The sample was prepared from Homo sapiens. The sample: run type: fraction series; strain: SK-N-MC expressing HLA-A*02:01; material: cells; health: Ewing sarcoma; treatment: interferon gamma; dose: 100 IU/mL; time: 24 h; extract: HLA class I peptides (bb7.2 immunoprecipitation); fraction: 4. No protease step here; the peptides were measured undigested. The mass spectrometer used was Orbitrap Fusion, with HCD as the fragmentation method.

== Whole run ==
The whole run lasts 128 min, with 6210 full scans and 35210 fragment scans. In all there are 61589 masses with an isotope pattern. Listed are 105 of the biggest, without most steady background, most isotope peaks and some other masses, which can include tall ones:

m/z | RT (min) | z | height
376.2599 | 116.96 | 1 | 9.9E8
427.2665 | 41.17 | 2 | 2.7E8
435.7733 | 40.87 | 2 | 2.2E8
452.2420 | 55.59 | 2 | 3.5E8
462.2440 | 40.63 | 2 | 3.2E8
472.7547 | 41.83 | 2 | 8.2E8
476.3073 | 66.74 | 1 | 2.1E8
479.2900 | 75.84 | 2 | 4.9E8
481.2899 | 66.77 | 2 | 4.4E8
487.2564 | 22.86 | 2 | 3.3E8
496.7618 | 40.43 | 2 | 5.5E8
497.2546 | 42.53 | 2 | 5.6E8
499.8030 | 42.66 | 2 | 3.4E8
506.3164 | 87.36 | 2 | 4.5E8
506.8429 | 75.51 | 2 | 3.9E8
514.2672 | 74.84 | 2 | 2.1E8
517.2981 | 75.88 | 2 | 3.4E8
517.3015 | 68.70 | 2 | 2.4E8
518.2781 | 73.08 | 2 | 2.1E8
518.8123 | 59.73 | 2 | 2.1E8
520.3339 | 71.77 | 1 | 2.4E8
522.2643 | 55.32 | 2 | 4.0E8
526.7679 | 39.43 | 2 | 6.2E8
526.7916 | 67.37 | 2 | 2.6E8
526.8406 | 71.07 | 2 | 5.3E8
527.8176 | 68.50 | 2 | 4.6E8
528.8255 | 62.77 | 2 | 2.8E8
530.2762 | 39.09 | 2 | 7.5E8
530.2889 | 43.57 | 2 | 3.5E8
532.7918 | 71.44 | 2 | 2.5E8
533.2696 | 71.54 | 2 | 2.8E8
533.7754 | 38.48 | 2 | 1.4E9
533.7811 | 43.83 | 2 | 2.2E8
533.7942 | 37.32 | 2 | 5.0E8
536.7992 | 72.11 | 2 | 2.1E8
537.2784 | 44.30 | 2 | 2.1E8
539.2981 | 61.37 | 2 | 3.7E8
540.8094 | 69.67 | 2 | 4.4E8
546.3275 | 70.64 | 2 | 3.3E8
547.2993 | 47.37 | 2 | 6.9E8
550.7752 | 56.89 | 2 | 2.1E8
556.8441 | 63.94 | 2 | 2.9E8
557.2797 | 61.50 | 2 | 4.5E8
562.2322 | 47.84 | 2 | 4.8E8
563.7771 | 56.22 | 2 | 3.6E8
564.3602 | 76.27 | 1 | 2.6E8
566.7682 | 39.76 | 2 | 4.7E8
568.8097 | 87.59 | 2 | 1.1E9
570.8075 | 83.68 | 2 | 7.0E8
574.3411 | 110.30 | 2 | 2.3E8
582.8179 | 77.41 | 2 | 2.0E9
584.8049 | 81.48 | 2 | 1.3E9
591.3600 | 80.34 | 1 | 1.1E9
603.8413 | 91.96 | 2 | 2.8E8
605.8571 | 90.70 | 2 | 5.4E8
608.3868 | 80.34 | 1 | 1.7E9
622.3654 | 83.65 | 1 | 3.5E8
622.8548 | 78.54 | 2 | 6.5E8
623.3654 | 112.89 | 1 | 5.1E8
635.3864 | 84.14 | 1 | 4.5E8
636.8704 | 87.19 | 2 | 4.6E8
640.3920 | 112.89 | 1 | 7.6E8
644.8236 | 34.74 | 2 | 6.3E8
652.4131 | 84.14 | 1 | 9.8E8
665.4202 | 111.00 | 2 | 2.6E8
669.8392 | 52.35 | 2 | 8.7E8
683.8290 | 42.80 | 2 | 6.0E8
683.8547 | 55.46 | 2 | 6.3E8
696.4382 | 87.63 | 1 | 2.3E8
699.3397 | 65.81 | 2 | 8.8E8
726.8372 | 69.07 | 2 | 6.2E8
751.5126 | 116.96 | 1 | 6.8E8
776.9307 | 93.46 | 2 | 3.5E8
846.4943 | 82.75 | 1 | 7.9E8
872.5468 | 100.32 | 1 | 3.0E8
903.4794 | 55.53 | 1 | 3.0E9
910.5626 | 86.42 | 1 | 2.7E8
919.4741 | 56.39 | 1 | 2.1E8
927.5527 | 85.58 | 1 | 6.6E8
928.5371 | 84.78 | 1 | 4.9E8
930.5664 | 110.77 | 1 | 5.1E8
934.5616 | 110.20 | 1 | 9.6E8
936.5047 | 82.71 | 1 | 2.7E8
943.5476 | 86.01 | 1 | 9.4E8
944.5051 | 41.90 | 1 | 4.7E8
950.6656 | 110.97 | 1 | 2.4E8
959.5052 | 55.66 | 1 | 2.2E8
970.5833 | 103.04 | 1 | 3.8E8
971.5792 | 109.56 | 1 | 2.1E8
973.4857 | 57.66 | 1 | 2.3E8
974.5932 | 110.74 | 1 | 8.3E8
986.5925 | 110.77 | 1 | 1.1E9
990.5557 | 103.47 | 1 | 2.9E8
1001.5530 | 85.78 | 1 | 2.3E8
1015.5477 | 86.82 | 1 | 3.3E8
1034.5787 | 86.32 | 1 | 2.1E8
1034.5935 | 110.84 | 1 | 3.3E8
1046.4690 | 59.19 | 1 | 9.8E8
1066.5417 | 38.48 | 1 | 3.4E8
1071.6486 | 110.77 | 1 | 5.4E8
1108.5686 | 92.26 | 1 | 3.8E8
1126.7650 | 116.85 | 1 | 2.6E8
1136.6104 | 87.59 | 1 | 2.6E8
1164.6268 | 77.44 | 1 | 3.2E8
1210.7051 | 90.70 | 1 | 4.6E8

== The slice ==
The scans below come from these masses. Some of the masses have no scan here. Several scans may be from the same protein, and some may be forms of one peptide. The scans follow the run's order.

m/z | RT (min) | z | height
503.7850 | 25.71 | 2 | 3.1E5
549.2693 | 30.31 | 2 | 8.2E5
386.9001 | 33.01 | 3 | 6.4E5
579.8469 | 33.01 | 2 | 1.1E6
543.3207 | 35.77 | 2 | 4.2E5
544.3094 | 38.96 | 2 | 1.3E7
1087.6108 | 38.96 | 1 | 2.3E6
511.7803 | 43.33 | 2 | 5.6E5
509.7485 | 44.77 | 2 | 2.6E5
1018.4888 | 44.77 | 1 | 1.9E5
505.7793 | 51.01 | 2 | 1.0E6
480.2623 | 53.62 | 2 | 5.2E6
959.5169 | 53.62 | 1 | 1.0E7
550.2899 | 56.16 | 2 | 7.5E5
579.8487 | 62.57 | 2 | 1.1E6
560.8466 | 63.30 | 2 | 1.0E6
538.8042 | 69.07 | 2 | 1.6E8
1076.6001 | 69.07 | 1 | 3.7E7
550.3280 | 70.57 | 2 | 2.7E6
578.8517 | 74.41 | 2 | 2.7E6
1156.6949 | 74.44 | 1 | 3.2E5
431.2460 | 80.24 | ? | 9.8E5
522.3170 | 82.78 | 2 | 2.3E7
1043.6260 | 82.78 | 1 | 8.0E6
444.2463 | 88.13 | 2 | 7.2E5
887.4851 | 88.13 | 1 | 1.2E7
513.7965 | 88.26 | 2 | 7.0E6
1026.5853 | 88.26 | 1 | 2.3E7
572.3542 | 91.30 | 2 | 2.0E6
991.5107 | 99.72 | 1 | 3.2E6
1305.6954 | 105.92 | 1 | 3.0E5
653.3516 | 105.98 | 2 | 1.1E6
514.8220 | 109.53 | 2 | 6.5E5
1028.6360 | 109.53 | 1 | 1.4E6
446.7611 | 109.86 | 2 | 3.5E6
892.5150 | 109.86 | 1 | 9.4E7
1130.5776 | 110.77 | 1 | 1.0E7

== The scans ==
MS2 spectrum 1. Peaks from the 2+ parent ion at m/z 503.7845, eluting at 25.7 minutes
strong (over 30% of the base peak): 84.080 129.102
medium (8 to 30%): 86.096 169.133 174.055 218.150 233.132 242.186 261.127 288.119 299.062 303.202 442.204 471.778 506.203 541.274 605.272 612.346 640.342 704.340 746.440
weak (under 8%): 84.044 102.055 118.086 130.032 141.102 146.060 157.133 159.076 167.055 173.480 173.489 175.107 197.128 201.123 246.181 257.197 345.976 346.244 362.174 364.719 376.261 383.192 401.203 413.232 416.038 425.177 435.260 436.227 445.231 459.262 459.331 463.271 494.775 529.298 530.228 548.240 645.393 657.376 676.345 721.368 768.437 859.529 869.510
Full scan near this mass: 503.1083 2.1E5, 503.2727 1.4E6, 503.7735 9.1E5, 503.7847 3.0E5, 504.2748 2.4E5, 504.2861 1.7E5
Best candidate: M[Oxidation]LTGELKKA (0.99)
From: Tryptophan--tRNA ligase, cytoplasmic (WARS1, P23381)
Peak assignments: 84.04 = Imm-E-H2O, 84.08 = Imm-K-NH3, 86.10 = Imm-L/I, 102.06 = Imm-E, 197.13 = b(2)-CH4SO, 201.12 = y(2)-NH3, 218.15 = y(2), 233.13 = a(2), 261.13 = b(2), 288.12 = TGE internal, 346.24 = y(3), 362.17 = b(3), 364.72 = y(7)-H2O²⁺, 401.20 = LTGE internal, 459.26 = b(8)²⁺, 459.33 = y(4), 494.78 = p-H2O²⁺, 530.23 = b(5)-H2O, 548.24 = b(5), 645.39 = y(6), 746.44 = y(7), 859.53 = y(8)
Probable co-eluting peptide: RM[Oxidation]SDVVKGV, charge 2, m/z 503.77; its peaks: 118.09 = y(1), 175.11 = y(2), 303.20 = y(3), 506.20 = b(4), 605.27 = b(5), 704.34 = b(6)

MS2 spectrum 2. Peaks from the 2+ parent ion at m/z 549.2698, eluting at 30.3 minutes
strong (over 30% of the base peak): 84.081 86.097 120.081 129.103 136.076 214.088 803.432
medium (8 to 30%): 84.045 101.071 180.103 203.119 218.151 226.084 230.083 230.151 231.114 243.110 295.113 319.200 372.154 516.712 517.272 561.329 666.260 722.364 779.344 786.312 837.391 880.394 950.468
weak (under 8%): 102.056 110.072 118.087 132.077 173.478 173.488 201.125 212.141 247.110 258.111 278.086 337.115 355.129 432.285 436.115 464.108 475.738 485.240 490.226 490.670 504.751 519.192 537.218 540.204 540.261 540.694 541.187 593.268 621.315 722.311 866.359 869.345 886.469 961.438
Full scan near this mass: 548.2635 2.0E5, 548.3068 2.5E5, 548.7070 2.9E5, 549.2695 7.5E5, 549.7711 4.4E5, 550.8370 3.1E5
Best candidate: FM[Oxidation]NQEITKA (0.99)
From: Rho-related BTB domain-containing protein 2 (RHOBTB2, Q9BYZ6) (or a close relative)
Peak assignments: 84.05 = Imm-E-H2O, 84.08 = Imm-K-NH3, 86.10 = Imm-L/I, 101.07 = Imm-Q, 102.06 = Imm-E, 120.08 = Imm-F, 201.13 = y(2)-NH3, 218.15 = y(2), 231.11 = b(2)-CH4SO, 295.11 = b(2), 319.20 = y(3), 372.15 = NQE internal, 432.29 = y(4), 475.74 = y(8)²⁺, 485.24 = NQEI internal, 504.75 = b(8)²⁺, 517.27 = p-CH4SO²⁺, 519.19 = M[Oxidation]NQE internal, 537.22 = b(4), 561.33 = y(5), 666.26 = b(5), 779.34 = b(6), 803.43 = y(7), 880.39 = b(7), 886.47 = y(8)-CH4SO, 950.47 = y(8)

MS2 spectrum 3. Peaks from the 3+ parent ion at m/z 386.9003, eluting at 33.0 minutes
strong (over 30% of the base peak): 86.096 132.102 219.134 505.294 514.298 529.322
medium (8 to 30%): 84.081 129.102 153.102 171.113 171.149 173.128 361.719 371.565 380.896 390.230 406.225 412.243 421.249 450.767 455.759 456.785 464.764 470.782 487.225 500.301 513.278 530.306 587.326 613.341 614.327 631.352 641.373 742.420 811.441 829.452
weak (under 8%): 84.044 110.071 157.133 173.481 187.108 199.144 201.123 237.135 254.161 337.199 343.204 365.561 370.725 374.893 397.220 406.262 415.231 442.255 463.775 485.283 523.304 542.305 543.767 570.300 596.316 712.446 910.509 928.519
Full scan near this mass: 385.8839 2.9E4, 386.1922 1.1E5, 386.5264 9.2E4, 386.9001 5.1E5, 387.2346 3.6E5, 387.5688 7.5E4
Best candidate: TPRGTTKVVSI (0.99)
From: Zinc finger MYM-type protein 3 (ZMYM3, Q14202)
Peak assignments: 84.08 = Imm-K-NH3, 86.10 = Imm-L/I, 132.10 = y(1), 171.11 = a(2), 171.15 = VV-CO internal, 187.11 = VS internal, 199.14 = VV internal, 201.12 = y(2)-H2O, 219.13 = y(2), 254.16 = PR internal, 337.20 = b(3)-H2O, 380.90 = p-H2O³⁺, 412.24 = b(8)-H2O²⁺, 421.25 = b(8)²⁺, 470.78 = b(9)²⁺, 485.28 = a(5), 505.29 = b(10)-H2O²⁺, 513.28 = b(5), 514.30 = b(10)²⁺, 529.32 = y(10)²⁺, 596.32 = b(6)-H2O, 614.33 = b(6), 641.37 = PRGTTK internal, 742.42 = b(7)

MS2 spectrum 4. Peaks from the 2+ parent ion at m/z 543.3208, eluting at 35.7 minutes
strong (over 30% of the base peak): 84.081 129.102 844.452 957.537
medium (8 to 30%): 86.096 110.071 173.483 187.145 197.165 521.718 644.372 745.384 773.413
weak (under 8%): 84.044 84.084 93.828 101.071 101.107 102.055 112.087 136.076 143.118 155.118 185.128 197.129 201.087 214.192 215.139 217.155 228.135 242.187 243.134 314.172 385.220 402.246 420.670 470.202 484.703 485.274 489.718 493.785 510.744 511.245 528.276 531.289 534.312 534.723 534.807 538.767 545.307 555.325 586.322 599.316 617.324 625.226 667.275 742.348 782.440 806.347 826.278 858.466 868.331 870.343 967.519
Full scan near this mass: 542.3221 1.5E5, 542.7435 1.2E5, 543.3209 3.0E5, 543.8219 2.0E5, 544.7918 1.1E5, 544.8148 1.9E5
Best candidate: KIAELERQV (0.99)
From: ELKS/Rab6-interacting/CAST family member 1 (ERC1, Q8IUD2)
Peak assignments: 84.04 = Imm-E-H2O, 84.08 = Imm-K-NH3, 86.10 = Imm-L/I, 101.07 = Imm-Q, 101.11 = a(1), 102.06 = Imm-E, 112.09 = Imm-R-NH3, 214.19 = a(2), 228.14 = y(2)-H2O, 242.19 = b(2), 314.17 = IAE internal, 385.22 = y(3)-NH3, 402.25 = y(3), 528.28 = ELER internal, 531.29 = y(4), 534.31 = p-H2O²⁺, 534.81 = p-NH3²⁺, 644.37 = y(5), 773.41 = y(6), 844.45 = y(7), 957.54 = y(8)

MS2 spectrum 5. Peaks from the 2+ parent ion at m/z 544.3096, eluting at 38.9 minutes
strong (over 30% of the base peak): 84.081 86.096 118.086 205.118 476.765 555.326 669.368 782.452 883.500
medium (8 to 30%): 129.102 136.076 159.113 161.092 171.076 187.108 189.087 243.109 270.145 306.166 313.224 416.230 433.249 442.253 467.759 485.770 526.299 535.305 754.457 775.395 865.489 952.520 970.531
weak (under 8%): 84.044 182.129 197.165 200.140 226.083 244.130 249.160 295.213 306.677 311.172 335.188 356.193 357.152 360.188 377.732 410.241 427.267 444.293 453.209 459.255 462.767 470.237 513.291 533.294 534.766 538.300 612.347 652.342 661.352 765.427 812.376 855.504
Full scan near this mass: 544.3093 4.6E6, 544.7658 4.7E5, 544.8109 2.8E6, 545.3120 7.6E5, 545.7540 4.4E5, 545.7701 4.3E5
Best candidate: KAINQGGLTSV (0.99)
From: Proteasome subunit alpha type-6 (PSMA6, P60900)
Peak assignments: 84.04 = Imm-Q-NH3, 84.08 = Imm-K-NH3, 86.10 = Imm-L/I, 118.09 = y(1), 161.09 = TS-CO internal, 171.08 = TS-H2O internal, 182.13 = b(2)-H2O, 187.11 = y(2)-H2O, 189.09 = TS internal, 200.14 = b(2), 205.12 = y(2), 243.11 = NQ internal, 295.21 = b(3)-H2O, 306.17 = y(3), 306.68 = b(6)²⁺, 313.22 = b(3), 335.19 = b(7)²⁺, 356.19 = INQ internal, 357.15 = NQGG internal, 410.24 = b(4)-NH3, 427.27 = b(4), 433.25 = b(9)-H2O²⁺, 442.25 = b(9)²⁺, 476.77 = b(10)-H2O²⁺, 485.77 = b(10)²⁺, 533.29 = y(6), 535.31 = p-H2O²⁺, 538.30 = b(5)-NH3, 555.33 = b(5), 612.35 = b(6), 652.34 = b(7)-NH3, 661.35 = y(7), 669.37 = b(7), 754.46 = a(8), 765.43 = b(8)-NH3, 775.40 = y(8), 782.45 = b(8), 855.50 = a(9), 865.49 = b(9)-H2O, 883.50 = b(9), 952.52 = b(10)-H2O, 970.53 = b(10)

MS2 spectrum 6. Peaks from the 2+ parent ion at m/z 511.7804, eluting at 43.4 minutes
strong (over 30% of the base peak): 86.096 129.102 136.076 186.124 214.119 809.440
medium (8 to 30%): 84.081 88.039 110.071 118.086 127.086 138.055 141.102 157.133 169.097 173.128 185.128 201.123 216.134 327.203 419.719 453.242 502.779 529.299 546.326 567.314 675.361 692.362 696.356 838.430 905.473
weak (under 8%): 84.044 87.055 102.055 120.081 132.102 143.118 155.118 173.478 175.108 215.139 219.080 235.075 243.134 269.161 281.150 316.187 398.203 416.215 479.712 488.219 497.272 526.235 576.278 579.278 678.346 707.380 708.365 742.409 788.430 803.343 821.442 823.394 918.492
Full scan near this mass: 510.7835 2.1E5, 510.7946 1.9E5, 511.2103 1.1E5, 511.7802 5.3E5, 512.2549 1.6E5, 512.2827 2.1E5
Best candidate: NVIESKAYV (0.99)
From: Dynactin subunit 6 (DCTN6, O00399)
Peak assignments: 84.04 = Imm-E-H2O, 84.08 = Imm-K-NH3, 86.10 = Imm-L/I, 87.06 = a(1), 102.06 = Imm-E, 118.09 = y(1), 136.08 = Imm-Y, 186.12 = a(2), 214.12 = b(2), 215.14 = IE-CO internal, 216.13 = SK internal, 243.13 = IE internal, 281.15 = y(2), 327.20 = b(3), 416.22 = ESKA internal, 453.24 = b(8)²⁺, 502.78 = p-H2O²⁺, 567.31 = y(5), 678.35 = y(6)-H2O, 696.36 = y(6), 742.41 = b(7), 809.44 = y(7), 905.47 = b(8)

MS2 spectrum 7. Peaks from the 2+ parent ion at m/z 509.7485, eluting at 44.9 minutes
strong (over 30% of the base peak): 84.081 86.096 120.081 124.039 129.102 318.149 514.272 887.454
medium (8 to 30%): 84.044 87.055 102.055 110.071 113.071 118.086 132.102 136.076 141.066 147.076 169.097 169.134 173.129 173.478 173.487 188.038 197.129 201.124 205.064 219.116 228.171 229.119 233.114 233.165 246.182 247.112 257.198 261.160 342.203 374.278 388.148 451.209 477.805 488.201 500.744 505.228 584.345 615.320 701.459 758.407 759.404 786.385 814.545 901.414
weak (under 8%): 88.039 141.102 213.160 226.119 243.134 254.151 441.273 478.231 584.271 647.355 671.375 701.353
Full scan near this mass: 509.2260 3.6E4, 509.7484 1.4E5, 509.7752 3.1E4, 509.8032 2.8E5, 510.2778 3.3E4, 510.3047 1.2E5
Best candidate: M[Oxidation]VAPVTGNDV (0.99)
From: Syntenin-1 (SDCBP, O00560)
Peak assignments: 87.06 = Imm-N, 88.04 = Imm-D, 118.09 = y(1), 219.12 = a(2), 233.11 = y(2), 247.11 = b(2), 254.15 = b(3)-CH4SO, 318.15 = b(3), 388.15 = TGND internal, 488.20 = y(5)-NH3, 500.74 = p-H2O²⁺, 505.23 = y(5), 514.27 = b(5), 584.27 = PVTGND internal, 615.32 = b(6), 701.35 = y(7), 786.39 = b(8), 901.41 = b(9)
Probable co-eluting peptide: KLDQVSSEI, charge 2, m/z 509.78; its peaks: 132.10 = y(1), 584.35 = b(5), 671.38 = b(6), 758.41 = b(7), 887.45 = b(8)

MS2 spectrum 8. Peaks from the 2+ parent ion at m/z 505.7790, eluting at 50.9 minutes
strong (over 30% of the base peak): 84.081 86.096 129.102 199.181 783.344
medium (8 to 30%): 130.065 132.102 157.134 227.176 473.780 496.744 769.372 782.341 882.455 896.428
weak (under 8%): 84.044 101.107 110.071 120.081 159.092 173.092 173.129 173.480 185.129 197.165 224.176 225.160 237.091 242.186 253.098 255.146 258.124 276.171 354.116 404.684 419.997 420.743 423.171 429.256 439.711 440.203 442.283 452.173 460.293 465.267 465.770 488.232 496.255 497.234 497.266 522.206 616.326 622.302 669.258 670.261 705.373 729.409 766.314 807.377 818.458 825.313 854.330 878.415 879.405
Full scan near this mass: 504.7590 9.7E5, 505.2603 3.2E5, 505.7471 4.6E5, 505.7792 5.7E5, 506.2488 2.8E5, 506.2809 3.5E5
Best candidate: KLFKAWM[Oxidation]A (0.98)
From: eIF5-mimic protein 1 (BZW2, Q9Y6E2)
Peak assignments: 84.08 = Imm-K-NH3, 86.10 = Imm-L/I, 101.11 = a(1), 120.08 = Imm-F, 159.09 = Imm-W, 173.09 = y(2)-CH4SO, 224.18 = b(2)-H2O, 225.16 = b(2)-NH3, 237.09 = y(2), 242.19 = b(2), 423.17 = y(3), 460.29 = LFKA internal, 473.78 = p-CH4SO²⁺, 497.27 = p-NH3²⁺, 622.30 = y(5), 705.37 = y(6)-CH4SO, 769.37 = y(6), 818.46 = y(7)-CH4SO, 882.46 = y(7)

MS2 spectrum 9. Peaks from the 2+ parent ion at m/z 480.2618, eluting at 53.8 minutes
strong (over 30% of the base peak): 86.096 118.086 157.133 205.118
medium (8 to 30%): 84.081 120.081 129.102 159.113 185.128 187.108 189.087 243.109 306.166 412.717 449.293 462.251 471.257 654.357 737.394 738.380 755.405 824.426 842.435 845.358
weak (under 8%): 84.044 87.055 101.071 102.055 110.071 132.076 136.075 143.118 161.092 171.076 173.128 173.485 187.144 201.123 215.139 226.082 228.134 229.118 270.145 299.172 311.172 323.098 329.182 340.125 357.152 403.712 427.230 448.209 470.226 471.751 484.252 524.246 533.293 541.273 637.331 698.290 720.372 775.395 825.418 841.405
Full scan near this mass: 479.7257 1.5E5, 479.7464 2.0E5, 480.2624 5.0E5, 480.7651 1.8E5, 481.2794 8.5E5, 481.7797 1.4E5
Compared with scan 5, this peptide measures about 128.10 Da lighter. Shared peaks include scan 5's y(1), y(2), y(3), y(6) and y(8). Moved by the same mass: scan 5's b(3) to 185.13 (b(2) here), b(4) to 299.17 (b(3) here), b(5) to 427.23 (b(4) here), b(6) to 484.25 (b(5) here), b(7) to 541.27 (b(6) here).
Best candidate: AINQGGLTSV (0.99)
From: Proteasome subunit alpha type-6 (PSMA6, P60900)
Peak assignments: 84.04 = Imm-Q-NH3, 86.10 = Imm-L/I, 87.06 = Imm-N, 101.07 = Imm-Q, 118.09 = y(1), 157.13 = a(2), 161.09 = TS-CO internal, 171.08 = TS-H2O internal, 185.13 = b(2), 187.11 = y(2)-H2O, 187.14 = LT-CO internal, 189.09 = TS internal, 205.12 = y(2), 215.14 = LT internal, 228.13 = IN internal, 243.11 = NQ internal, 299.17 = b(3), 306.17 = y(3), 329.18 = GGLT internal, 357.15 = NQGG internal, 427.23 = b(4), 471.26 = p-H2O²⁺, 471.75 = p-NH3²⁺, 484.25 = b(5), 524.25 = b(6)-NH3, 533.29 = y(6), 541.27 = b(6), 637.33 = b(7)-NH3, 654.36 = b(7), 737.39 = b(8)-H2O, 738.38 = b(8)-NH3, 755.41 = b(8), 775.40 = y(8), 824.43 = b(9)-H2O, 825.42 = b(9)-NH3, 842.44 = b(9)

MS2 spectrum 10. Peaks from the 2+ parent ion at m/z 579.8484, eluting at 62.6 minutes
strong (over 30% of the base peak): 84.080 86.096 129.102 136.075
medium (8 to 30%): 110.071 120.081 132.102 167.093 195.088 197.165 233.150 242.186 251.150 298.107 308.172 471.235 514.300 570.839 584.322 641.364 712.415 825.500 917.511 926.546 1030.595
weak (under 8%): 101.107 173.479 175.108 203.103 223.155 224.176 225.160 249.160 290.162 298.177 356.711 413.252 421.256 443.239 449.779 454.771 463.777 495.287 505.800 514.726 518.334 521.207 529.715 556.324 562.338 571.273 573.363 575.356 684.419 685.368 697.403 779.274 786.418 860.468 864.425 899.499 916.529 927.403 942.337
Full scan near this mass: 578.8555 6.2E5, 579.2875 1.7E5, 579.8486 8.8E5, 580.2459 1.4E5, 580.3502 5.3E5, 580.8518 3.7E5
Best candidate: KLYIGHLTTL (0.99)
From: ELKS/Rab6-interacting/CAST family member 1 (ERC1, Q8IUD2)
Peak assignments: 84.08 = Imm-K-NH3, 86.10 = Imm-L/I, 101.11 = a(1), 110.07 = Imm-H, 132.10 = y(1), 136.08 = Imm-Y, 167.09 = GH-CO internal, 175.11 = TT-CO internal, 195.09 = GH internal, 203.10 = TT internal, 223.16 = HL-CO internal, 224.18 = b(2)-H2O, 225.16 = b(2)-NH3, 233.15 = y(2), 242.19 = b(2), 251.15 = HL internal, 308.17 = IGH internal, 356.71 = b(6)²⁺, 413.25 = b(7)²⁺, 421.26 = IGHL internal, 454.77 = b(8)-H2O²⁺, 463.78 = b(8)²⁺, 471.24 = YIGH internal, 514.30 = b(9)²⁺, 518.33 = b(4), 570.84 = p-H2O²⁺, 575.36 = b(5), 641.36 = y(6), 684.42 = a(6), 712.42 = b(6), 825.50 = b(7), 899.50 = y(8)-H2O, 917.51 = y(8), 926.55 = b(8), 1030.60 = y(9)

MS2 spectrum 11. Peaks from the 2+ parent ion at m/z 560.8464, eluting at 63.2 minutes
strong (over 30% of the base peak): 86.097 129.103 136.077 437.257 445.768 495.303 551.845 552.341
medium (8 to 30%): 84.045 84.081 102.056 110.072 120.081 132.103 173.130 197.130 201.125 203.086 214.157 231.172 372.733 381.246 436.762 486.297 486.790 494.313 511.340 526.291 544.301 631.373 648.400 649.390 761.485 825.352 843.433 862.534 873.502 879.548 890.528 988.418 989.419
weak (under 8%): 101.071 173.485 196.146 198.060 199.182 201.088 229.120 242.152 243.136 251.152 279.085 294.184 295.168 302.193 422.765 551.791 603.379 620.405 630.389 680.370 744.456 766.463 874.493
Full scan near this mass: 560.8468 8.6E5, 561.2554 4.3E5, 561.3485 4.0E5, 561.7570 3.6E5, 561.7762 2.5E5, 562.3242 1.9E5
Best candidate: QLLRHLEVI (0.99)
From: Protein CIP2A (CIP2A, Q8TCG1)
Peak assignments: 84.05 = Imm-E-H2O, 86.10 = Imm-L/I, 101.07 = a(1), 102.06 = Imm-E, 110.07 = Imm-H, 132.10 = y(1), 201.13 = EV-CO internal, 214.16 = a(2), 229.12 = EV internal, 231.17 = y(2), 242.15 = b(2), 243.14 = LE internal, 251.15 = HL internal, 372.73 = b(6)-NH3²⁺, 381.25 = b(6)²⁺, 436.76 = b(7)-H2O²⁺, 437.26 = b(7)-NH3²⁺, 445.77 = b(7)²⁺, 486.30 = b(8)-H2O²⁺, 486.79 = b(8)-NH3²⁺, 494.31 = b(4)-NH3, 495.30 = b(8)²⁺, 511.34 = b(4), 551.85 = p-H2O²⁺, 552.34 = p-NH3²⁺, 620.41 = a(5), 630.39 = b(5)-H2O, 631.37 = b(5)-NH3, 648.40 = b(5), 744.46 = b(6)-NH3, 761.49 = b(6), 766.46 = y(6), 862.53 = a(7), 873.50 = b(7)-NH3, 879.55 = y(7), 890.53 = b(7)

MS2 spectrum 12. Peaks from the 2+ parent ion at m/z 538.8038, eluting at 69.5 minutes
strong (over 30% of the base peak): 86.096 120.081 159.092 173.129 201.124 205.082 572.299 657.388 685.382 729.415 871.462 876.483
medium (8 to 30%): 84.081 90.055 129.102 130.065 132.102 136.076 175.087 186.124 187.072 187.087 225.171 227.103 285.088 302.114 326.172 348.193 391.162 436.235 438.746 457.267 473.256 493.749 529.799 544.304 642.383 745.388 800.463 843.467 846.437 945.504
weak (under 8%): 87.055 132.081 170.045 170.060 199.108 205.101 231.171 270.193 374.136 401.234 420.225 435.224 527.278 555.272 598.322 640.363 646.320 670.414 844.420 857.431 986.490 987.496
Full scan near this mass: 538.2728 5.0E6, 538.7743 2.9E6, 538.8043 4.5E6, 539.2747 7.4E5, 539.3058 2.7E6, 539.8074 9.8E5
Best candidate: SLFSGKPEVL (0.99)
From: Zinc finger MYM-type protein 3 (ZMYM3, Q14202)
Peak assignments: 84.08 = Imm-K-NH3, 86.10 = Imm-L/I, 120.08 = Imm-F, 132.10 = y(1), 173.13 = a(2), 201.12 = b(2), 231.17 = y(2), 326.17 = PEV internal, 348.19 = b(3), 420.23 = FSGK internal, 435.22 = b(4), 438.75 = y(8)²⁺, 457.27 = y(4), 473.26 = b(9)²⁺, 529.80 = p-H2O²⁺, 642.38 = y(6), 729.42 = y(7), 846.44 = b(8), 876.48 = y(8), 945.50 = b(9)
Probable co-eluting peptide: RIMGNIWDA, charge 2, m/z 538.27; its peaks: 90.06 = y(1), 205.08 = y(2), 270.19 = b(2), 391.16 = y(3), 401.23 = b(3), 572.30 = b(5), 685.38 = b(6), 871.46 = b(7), 986.49 = b(8)

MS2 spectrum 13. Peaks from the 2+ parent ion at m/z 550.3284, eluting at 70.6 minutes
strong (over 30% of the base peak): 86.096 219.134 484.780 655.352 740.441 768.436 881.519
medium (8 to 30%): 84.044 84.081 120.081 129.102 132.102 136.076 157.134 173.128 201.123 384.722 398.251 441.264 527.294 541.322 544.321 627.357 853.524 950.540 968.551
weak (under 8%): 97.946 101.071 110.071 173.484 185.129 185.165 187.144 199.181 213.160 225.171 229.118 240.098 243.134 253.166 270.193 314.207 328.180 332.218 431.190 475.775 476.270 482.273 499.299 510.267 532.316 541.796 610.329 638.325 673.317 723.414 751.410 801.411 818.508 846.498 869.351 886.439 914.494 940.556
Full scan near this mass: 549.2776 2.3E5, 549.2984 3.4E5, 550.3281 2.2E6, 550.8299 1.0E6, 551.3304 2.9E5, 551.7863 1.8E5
Best candidate: RLQEQILSL (0.99)
From: Protein AF-17 (MLLT6, P55198)
Peak assignments: 84.04 = Imm-E-H2O, 86.10 = Imm-L/I, 101.07 = Imm-Q, 132.10 = y(1), 201.12 = y(2)-H2O, 219.13 = y(2), 253.17 = b(2)-NH3, 270.19 = b(2), 314.21 = y(3)-H2O, 328.18 = b(5)²⁺, 332.22 = y(3), 384.72 = b(6)²⁺, 398.25 = b(3), 441.26 = b(7)²⁺, 475.78 = b(8)-H2O²⁺, 476.27 = b(8)-NH3²⁺, 484.78 = b(8)²⁺, 499.30 = a(4), 510.27 = b(4)-NH3, 527.29 = b(4), 541.32 = p-H2O²⁺, 627.36 = a(5), 638.33 = b(5)-NH3, 655.35 = b(5), 740.44 = a(6), 751.41 = b(6)-NH3, 768.44 = b(6), 853.52 = a(7), 881.52 = b(7), 940.56 = a(8), 950.54 = b(8)-H2O, 968.55 = b(8)

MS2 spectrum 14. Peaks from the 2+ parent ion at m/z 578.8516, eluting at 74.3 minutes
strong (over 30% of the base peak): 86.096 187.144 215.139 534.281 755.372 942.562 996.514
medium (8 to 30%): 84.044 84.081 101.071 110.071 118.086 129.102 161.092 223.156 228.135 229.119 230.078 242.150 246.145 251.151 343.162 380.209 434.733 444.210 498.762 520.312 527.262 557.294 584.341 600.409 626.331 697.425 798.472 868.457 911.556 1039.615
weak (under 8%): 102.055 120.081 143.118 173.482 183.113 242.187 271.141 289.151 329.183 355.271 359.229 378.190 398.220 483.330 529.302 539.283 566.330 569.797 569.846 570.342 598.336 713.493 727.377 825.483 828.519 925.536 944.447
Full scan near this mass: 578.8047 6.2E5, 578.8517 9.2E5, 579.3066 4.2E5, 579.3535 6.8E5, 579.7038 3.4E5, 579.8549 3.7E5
Best candidate: TLNDIKIIQV (0.99)
From: Probable E3 ubiquitin-protein ligase HERC6 (HERC6, Q8IVU3)
Peak assignments: 84.04 = Imm-Q-NH3, 84.08 = Imm-K-NH3, 86.10 = Imm-L/I, 101.07 = Imm-Q, 118.09 = y(1), 187.14 = a(2), 215.14 = b(2), 228.14 = y(2)-H2O, 229.12 = y(2)-NH3, 230.08 = ND internal, 242.15 = IQ internal, 242.19 = IK internal, 246.15 = y(2), 329.18 = b(3), 343.16 = LND internal, 355.27 = IKI internal, 359.23 = y(3), 444.21 = b(4), 483.33 = KIIQ internal, 520.31 = b(9)²⁺, 529.30 = a(5), 539.28 = b(5)-H2O, 557.29 = b(5), 569.85 = p-H2O²⁺, 570.34 = p-NH3²⁺, 600.41 = y(5), 713.49 = y(6), 798.47 = b(7), 828.52 = y(7), 911.56 = b(8), 925.54 = y(8)-NH3, 942.56 = y(8), 1039.62 = b(9)
Probable co-eluting peptide: HLFEVELQAA, charge 2, m/z 578.80; its peaks: 161.09 = y(2), 251.15 = b(2), 289.15 = y(3), 398.22 = b(3), 527.26 = b(4), 626.33 = b(5), 755.37 = b(6), 868.46 = b(7), 996.51 = b(8)

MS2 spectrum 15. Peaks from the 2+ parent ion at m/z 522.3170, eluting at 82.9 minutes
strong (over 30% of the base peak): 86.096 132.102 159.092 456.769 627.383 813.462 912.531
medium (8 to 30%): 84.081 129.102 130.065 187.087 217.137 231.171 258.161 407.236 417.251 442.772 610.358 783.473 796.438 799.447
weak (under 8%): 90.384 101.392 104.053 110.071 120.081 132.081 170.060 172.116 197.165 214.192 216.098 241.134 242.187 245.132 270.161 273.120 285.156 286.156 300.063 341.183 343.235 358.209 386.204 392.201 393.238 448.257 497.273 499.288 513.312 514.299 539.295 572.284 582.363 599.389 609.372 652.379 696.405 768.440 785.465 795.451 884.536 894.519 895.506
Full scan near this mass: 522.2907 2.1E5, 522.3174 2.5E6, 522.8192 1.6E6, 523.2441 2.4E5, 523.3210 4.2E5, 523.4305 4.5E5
Best candidate: KLTNGIWVL (0.99)
From: AP-1 complex subunit beta-1 (AP1B1, Q10567)
Peak assignments: 84.08 = Imm-K-NH3, 86.10 = Imm-L/I, 132.10 = y(1), 159.09 = Imm-W, 214.19 = a(2), 216.10 = TN internal, 231.17 = y(2), 242.19 = b(2), 258.16 = WV-CO internal, 273.12 = TNG internal, 285.16 = NGI internal, 286.16 = WV internal, 343.24 = b(3), 386.20 = LTNG internal, 407.24 = b(7)²⁺, 417.25 = y(3), 448.26 = b(8)-NH3²⁺, 456.77 = b(8)²⁺, 497.27 = b(5)-NH3, 513.31 = p-H2O²⁺, 514.30 = b(5), 599.39 = a(6), 609.37 = b(6)-H2O, 610.36 = b(6)-NH3, 627.38 = b(6), 785.47 = a(7), 795.45 = b(7)-H2O, 796.44 = b(7)-NH3, 813.46 = b(7), 884.54 = a(8), 894.52 = b(8)-H2O, 895.51 = b(8)-NH3, 912.53 = b(8)

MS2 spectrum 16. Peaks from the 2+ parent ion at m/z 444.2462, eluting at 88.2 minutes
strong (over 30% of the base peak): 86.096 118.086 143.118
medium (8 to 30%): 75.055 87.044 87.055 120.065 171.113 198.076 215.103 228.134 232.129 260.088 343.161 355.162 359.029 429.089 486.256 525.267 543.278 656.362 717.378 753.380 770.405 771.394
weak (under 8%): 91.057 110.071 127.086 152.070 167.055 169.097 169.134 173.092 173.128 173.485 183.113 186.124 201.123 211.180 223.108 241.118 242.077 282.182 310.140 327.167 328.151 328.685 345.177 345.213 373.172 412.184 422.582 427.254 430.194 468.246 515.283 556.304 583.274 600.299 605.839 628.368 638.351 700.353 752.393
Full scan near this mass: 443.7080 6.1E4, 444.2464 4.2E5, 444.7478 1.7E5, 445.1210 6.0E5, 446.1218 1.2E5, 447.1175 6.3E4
Best candidate: GIGDSLLNV (0.99)
From: Zinc finger CCCH domain-containing protein 11A (ZC3H11A, O75152)
Peak assignments: 86.10 = Imm-L/I, 87.06 = Imm-N, 118.09 = y(1), 143.12 = a(2), 171.11 = b(2), 173.13 = SL-CO internal, 183.11 = SL-H2O internal, 201.12 = SL internal, 215.10 = y(2)-NH3, 228.13 = b(3), 232.13 = y(2), 242.08 = GDS-H2O internal, 260.09 = GDS internal, 343.16 = b(4), 345.21 = y(3), 373.17 = IGDS internal, 412.18 = b(5)-H2O, 430.19 = b(5), 515.28 = a(6), 525.27 = b(6)-H2O, 543.28 = b(6), 628.37 = a(7), 638.35 = b(7)-H2O, 656.36 = b(7), 700.35 = y(7)-NH3, 717.38 = y(7), 752.39 = b(8)-H2O, 753.38 = b(8)-NH3, 770.41 = b(8)

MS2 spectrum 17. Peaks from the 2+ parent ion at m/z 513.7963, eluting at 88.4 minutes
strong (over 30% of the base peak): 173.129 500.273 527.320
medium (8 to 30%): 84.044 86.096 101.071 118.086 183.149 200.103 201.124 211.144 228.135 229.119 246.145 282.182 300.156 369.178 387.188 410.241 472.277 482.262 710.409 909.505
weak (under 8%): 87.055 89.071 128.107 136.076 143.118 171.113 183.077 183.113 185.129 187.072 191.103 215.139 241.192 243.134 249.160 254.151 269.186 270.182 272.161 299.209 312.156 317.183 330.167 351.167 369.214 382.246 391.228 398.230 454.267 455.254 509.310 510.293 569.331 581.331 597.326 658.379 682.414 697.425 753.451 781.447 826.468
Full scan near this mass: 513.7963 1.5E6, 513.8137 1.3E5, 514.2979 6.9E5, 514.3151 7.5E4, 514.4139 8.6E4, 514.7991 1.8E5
Best candidate: SLEGIPLAQV (0.99)
From: Probable E3 ubiquitin-protein ligase HERC6 (HERC6, Q8IVU3) (or a close relative)
Peak assignments: 84.04 = Imm-E-H2O, 86.10 = Imm-L/I, 101.07 = Imm-Q, 118.09 = y(1), 143.12 = GI-CO internal, 171.11 = GI internal, 173.13 = a(2), 183.11 = b(2)-H2O, 183.15 = IP-CO internal, 185.13 = LA internal, 187.07 = EG internal, 200.10 = AQ internal, 201.12 = b(2), 211.14 = IP internal, 215.14 = LE-CO internal, 228.14 = y(2)-H2O, 229.12 = y(2)-NH3, 243.13 = LE internal, 246.15 = y(2), 282.18 = PLA internal, 300.16 = y(3)-NH3, 312.16 = b(3)-H2O, 317.18 = y(3), 330.17 = b(3), 369.18 = b(4)-H2O, 387.19 = b(4), 410.24 = PLAQ internal, 472.28 = a(5), 482.26 = b(5)-H2O, 500.27 = b(5), 510.29 = y(5)-NH3, 527.32 = y(5), 569.33 = a(6), 597.33 = b(6), 682.41 = a(7), 697.43 = y(7), 710.41 = b(7), 753.45 = a(8), 781.45 = b(8), 826.47 = y(8), 909.51 = b(9)

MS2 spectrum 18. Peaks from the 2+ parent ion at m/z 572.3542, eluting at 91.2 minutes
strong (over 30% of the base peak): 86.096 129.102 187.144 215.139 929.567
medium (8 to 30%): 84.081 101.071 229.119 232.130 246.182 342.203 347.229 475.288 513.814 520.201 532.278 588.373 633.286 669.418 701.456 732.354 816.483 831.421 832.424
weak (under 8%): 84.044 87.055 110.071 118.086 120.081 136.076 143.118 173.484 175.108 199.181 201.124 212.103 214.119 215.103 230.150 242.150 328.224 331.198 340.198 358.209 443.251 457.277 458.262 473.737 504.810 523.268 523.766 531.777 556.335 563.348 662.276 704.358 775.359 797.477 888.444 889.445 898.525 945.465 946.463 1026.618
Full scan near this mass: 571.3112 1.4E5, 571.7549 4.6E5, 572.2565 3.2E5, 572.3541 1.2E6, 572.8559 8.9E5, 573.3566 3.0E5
Best candidate: TLLDLIQTKV (0.99)
From: AP-1 complex subunit beta-1 (AP1B1, Q10567) (or a close relative)
Peak assignments: 84.04 = Imm-Q-NH3, 84.08 = Imm-K-NH3, 86.10 = Imm-L/I, 101.07 = Imm-Q, 118.09 = y(1), 187.14 = a(2), 201.12 = LD-CO internal, 215.14 = b(2), 229.12 = LD internal, 230.15 = TK internal, 242.15 = IQ internal, 246.18 = y(2), 328.22 = b(3), 340.20 = QTK-H2O internal, 342.20 = LLD internal, 347.23 = y(3), 358.21 = QTK internal, 443.25 = b(4), 457.28 = y(4)-H2O, 458.26 = y(4)-NH3, 475.29 = y(4), 504.81 = b(9)-H2O²⁺, 513.81 = b(9)²⁺, 556.34 = b(5), 563.35 = p-H2O²⁺, 588.37 = y(5), 669.42 = b(6), 701.46 = y(6), 797.48 = b(7), 816.48 = y(7), 898.53 = b(8), 929.57 = y(8), 1026.62 = b(9)

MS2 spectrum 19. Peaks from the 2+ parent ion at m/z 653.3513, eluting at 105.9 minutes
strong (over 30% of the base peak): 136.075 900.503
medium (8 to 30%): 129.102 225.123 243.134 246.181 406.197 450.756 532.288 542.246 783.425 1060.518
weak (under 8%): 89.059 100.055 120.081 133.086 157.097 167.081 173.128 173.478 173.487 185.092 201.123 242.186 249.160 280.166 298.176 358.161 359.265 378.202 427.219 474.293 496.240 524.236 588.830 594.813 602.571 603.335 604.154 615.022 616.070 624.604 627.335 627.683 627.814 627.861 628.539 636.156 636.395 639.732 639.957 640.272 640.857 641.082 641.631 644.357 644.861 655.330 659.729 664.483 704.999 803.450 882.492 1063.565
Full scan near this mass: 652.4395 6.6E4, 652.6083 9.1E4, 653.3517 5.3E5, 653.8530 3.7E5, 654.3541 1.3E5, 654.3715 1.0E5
Best candidate: [Acetyl]-SLYPSLEDLKV (0.99)
From: Syntenin-1 (SDCBP, O00560) (or a close relative)
Peak assignments: 136.08 = Imm-Y, 157.10 = PS-CO internal, 167.08 = PS-H2O internal, 173.13 = SL-CO internal, 185.09 = PS internal, 201.12 = SL internal, 225.12 = b(2)-H2O, 242.19 = LK internal, 243.13 = b(2), 246.18 = y(2), 280.17 = PSL-H2O internal, 298.18 = PSL internal, 358.16 = LED internal, 359.27 = y(3), 378.20 = a(3), 406.20 = b(3), 427.22 = PSLE internal, 450.76 = y(8)²⁺, 474.29 = y(4), 532.29 = y(9)²⁺, 542.25 = PSLED internal, 588.83 = y(10)²⁺, 594.81 = b(10)²⁺, 603.34 = y(5), 655.33 = PSLEDL internal, 803.45 = y(7), 882.49 = y(8)-H2O, 900.50 = y(8), 1060.52 = b(9), 1063.57 = y(9)

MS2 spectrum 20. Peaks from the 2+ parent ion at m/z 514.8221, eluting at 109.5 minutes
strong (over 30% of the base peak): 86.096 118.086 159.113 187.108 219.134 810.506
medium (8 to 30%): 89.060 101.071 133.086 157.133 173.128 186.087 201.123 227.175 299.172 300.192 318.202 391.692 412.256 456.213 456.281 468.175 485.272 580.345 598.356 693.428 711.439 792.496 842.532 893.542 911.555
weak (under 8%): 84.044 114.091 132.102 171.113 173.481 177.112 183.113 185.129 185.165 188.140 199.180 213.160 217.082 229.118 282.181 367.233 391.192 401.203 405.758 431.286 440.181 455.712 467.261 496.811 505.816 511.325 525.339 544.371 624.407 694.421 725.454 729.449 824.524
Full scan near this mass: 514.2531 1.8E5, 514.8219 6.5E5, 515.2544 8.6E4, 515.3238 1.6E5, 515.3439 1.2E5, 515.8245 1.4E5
Best candidate: SVLGQLLVTV (0.99)
From: Reduced folate transporter (SLC19A1, P41440)
Peak assignments: 84.04 = Imm-Q-NH3, 86.10 = Imm-L/I, 101.07 = Imm-Q, 118.09 = y(1), 159.11 = a(2), 171.11 = LG internal, 185.17 = VL-CO internal, 186.09 = GQ internal, 187.11 = b(2), 199.18 = LL-CO internal, 201.12 = y(2)-H2O, 213.16 = VL internal, 219.13 = y(2), 227.18 = LL internal, 282.18 = b(3)-H2O, 299.17 = LGQ internal, 300.19 = b(3), 318.20 = y(3), 412.26 = LGQL internal, 431.29 = y(4), 467.26 = b(5)-H2O, 485.27 = b(5), 505.82 = p-H2O²⁺, 544.37 = y(5), 580.35 = b(6)-H2O, 598.36 = b(6), 693.43 = b(7)-H2O, 711.44 = b(7), 729.45 = y(7), 792.50 = b(8)-H2O, 810.51 = b(8), 824.52 = y(8)-H2O, 842.53 = y(8), 893.54 = b(9)-H2O, 911.56 = b(9)

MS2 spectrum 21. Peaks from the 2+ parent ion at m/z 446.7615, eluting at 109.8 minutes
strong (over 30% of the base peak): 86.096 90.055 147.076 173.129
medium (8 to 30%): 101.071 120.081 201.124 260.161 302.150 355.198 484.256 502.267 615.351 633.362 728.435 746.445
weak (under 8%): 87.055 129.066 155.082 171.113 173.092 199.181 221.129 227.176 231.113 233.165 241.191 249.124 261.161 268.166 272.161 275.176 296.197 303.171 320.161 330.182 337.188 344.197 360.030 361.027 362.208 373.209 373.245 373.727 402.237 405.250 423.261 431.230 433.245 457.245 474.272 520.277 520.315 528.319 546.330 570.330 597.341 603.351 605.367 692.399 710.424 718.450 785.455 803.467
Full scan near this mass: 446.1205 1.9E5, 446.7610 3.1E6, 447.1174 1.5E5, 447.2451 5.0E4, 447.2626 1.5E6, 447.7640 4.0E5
Best candidate: SLATFLLGA (0.98)
From: Protein-S-isoprenylcysteine O-methyltransferase (ICMT, O60725)
Peak assignments: 86.10 = Imm-L/I, 90.06 = y(1), 120.08 = Imm-F, 129.07 = y(2)-H2O, 147.08 = y(2), 155.08 = AT-H2O internal, 171.11 = LG internal, 173.09 = AT internal, 173.13 = a(2), 199.18 = LL-CO internal, 201.12 = b(2), 221.13 = TF-CO internal, 227.18 = LL internal, 231.11 = TF-H2O internal, 233.17 = FL-CO internal, 249.12 = TF internal, 260.16 = y(3), 261.16 = FL internal, 272.16 = b(3), 302.15 = ATF-H2O internal, 320.16 = ATF internal, 344.20 = TFL-H2O internal, 355.20 = b(4)-H2O, 362.21 = TFL internal, 373.21 = b(4), 373.25 = y(4), 433.25 = LATF internal, 502.27 = b(5)-H2O, 520.28 = b(5), 520.32 = y(5), 603.35 = y(6)-H2O, 605.37 = a(6), 615.35 = b(6)-H2O, 633.36 = b(6), 692.40 = y(7), 718.45 = a(7), 728.44 = b(7)-H2O, 746.45 = b(7), 785.46 = b(8)-H2O, 803.47 = b(8)

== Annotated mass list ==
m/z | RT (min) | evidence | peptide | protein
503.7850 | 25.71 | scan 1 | M[Oxidation]LTGELKKA | WARS1
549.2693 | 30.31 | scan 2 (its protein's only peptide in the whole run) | FM[Oxidation]NQEITKA | RHOBTB2 (or a close relative) (rests on one peptide)
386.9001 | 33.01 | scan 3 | TPRGTTKVVSI | ZMYM3
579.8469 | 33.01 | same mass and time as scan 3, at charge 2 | TPRGTTKVVSI | ZMYM3
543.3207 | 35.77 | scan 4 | KIAELERQV | ERC1
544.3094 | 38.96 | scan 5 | KAINQGGLTSV | PSMA6
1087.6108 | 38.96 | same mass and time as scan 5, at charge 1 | KAINQGGLTSV | PSMA6
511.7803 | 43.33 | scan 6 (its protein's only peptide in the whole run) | NVIESKAYV | DCTN6 (rests on one peptide)
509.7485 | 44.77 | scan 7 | M[Oxidation]VAPVTGNDV | SDCBP
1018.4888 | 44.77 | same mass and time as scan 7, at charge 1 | M[Oxidation]VAPVTGNDV | SDCBP
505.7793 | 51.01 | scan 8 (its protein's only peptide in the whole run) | KLFKAWM[Oxidation]A | BZW2 (rests on one peptide)
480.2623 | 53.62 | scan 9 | AINQGGLTSV | PSMA6
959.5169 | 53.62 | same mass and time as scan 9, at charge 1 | AINQGGLTSV | PSMA6
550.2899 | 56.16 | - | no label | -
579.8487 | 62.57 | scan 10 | KLYIGHLTTL | ERC1
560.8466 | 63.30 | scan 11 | QLLRHLEVI | CIP2A
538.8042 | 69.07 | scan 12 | SLFSGKPEVL | ZMYM3
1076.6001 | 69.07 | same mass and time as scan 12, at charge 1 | SLFSGKPEVL | ZMYM3
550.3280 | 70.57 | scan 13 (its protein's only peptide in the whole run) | RLQEQILSL | MLLT6 (rests on one peptide)
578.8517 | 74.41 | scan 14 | TLNDIKIIQV | HERC6
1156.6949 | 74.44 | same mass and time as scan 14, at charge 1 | TLNDIKIIQV | HERC6
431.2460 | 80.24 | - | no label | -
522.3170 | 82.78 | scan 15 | KLTNGIWVL | AP1B1
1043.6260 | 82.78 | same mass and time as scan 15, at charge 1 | KLTNGIWVL | AP1B1
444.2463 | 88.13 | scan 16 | GIGDSLLNV | ZC3H11A
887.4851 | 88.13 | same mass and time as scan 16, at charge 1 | GIGDSLLNV | ZC3H11A
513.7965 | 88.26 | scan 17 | SLEGIPLAQV | HERC6 (or a close relative)
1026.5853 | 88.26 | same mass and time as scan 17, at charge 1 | SLEGIPLAQV | HERC6 (or a close relative)
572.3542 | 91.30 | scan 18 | TLLDLIQTKV | AP1B1 (or a close relative)
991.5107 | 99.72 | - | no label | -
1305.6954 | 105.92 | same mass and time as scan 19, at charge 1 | [Acetyl]-SLYPSLEDLKV | SDCBP (or a close relative)
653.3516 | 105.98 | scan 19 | [Acetyl]-SLYPSLEDLKV | SDCBP (or a close relative)
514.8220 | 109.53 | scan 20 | SVLGQLLVTV | SLC19A1
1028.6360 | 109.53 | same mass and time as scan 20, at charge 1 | SVLGQLLVTV | SLC19A1
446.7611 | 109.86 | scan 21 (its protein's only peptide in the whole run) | SLATFLLGA | ICMT (rests on one peptide)
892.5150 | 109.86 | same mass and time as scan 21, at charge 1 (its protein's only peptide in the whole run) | SLATFLLGA | ICMT (rests on one peptide)
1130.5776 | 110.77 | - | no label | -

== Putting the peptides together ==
- Scans 3 and 12: 2 peptides of Zinc finger MYM-type protein 3 (ZMYM3, Q14202). These scans cover residues 596-605 and 1245-1255 of its 1370 residues.
- Scans 4 and 10: 2 peptides of ELKS/Rab6-interacting/CAST family member 1 (ERC1, Q8IUD2). These scans cover residues 778-786 and 1024-1033 of its 1116 residues.
- Scans 5 and 9: 2 peptides of Proteasome subunit alpha type-6 (PSMA6, P60900). These scans cover residues 30-40 of its 246 residues.
- Scans 7 and 19: 2 peptides of Syntenin-1 (SDCBP, O00560). These scans cover residues 2-12 and 92-101 of its 298 residues. 1 of the peptides could also come from a close relative.
- Scans 14 and 17: 2 peptides of Probable E3 ubiquitin-protein ligase HERC6 (HERC6, Q8IVU3). These scans cover residues 124-133 and 177-186 of its 1022 residues. 1 of the peptides could also come from a close relative.
- Scans 15 and 18: 2 peptides of AP-1 complex subunit beta-1 (AP1B1, Q10567). These scans cover residues 394-403 and 901-909 of its 949 residues. 1 of the peptides could also come from a close relative.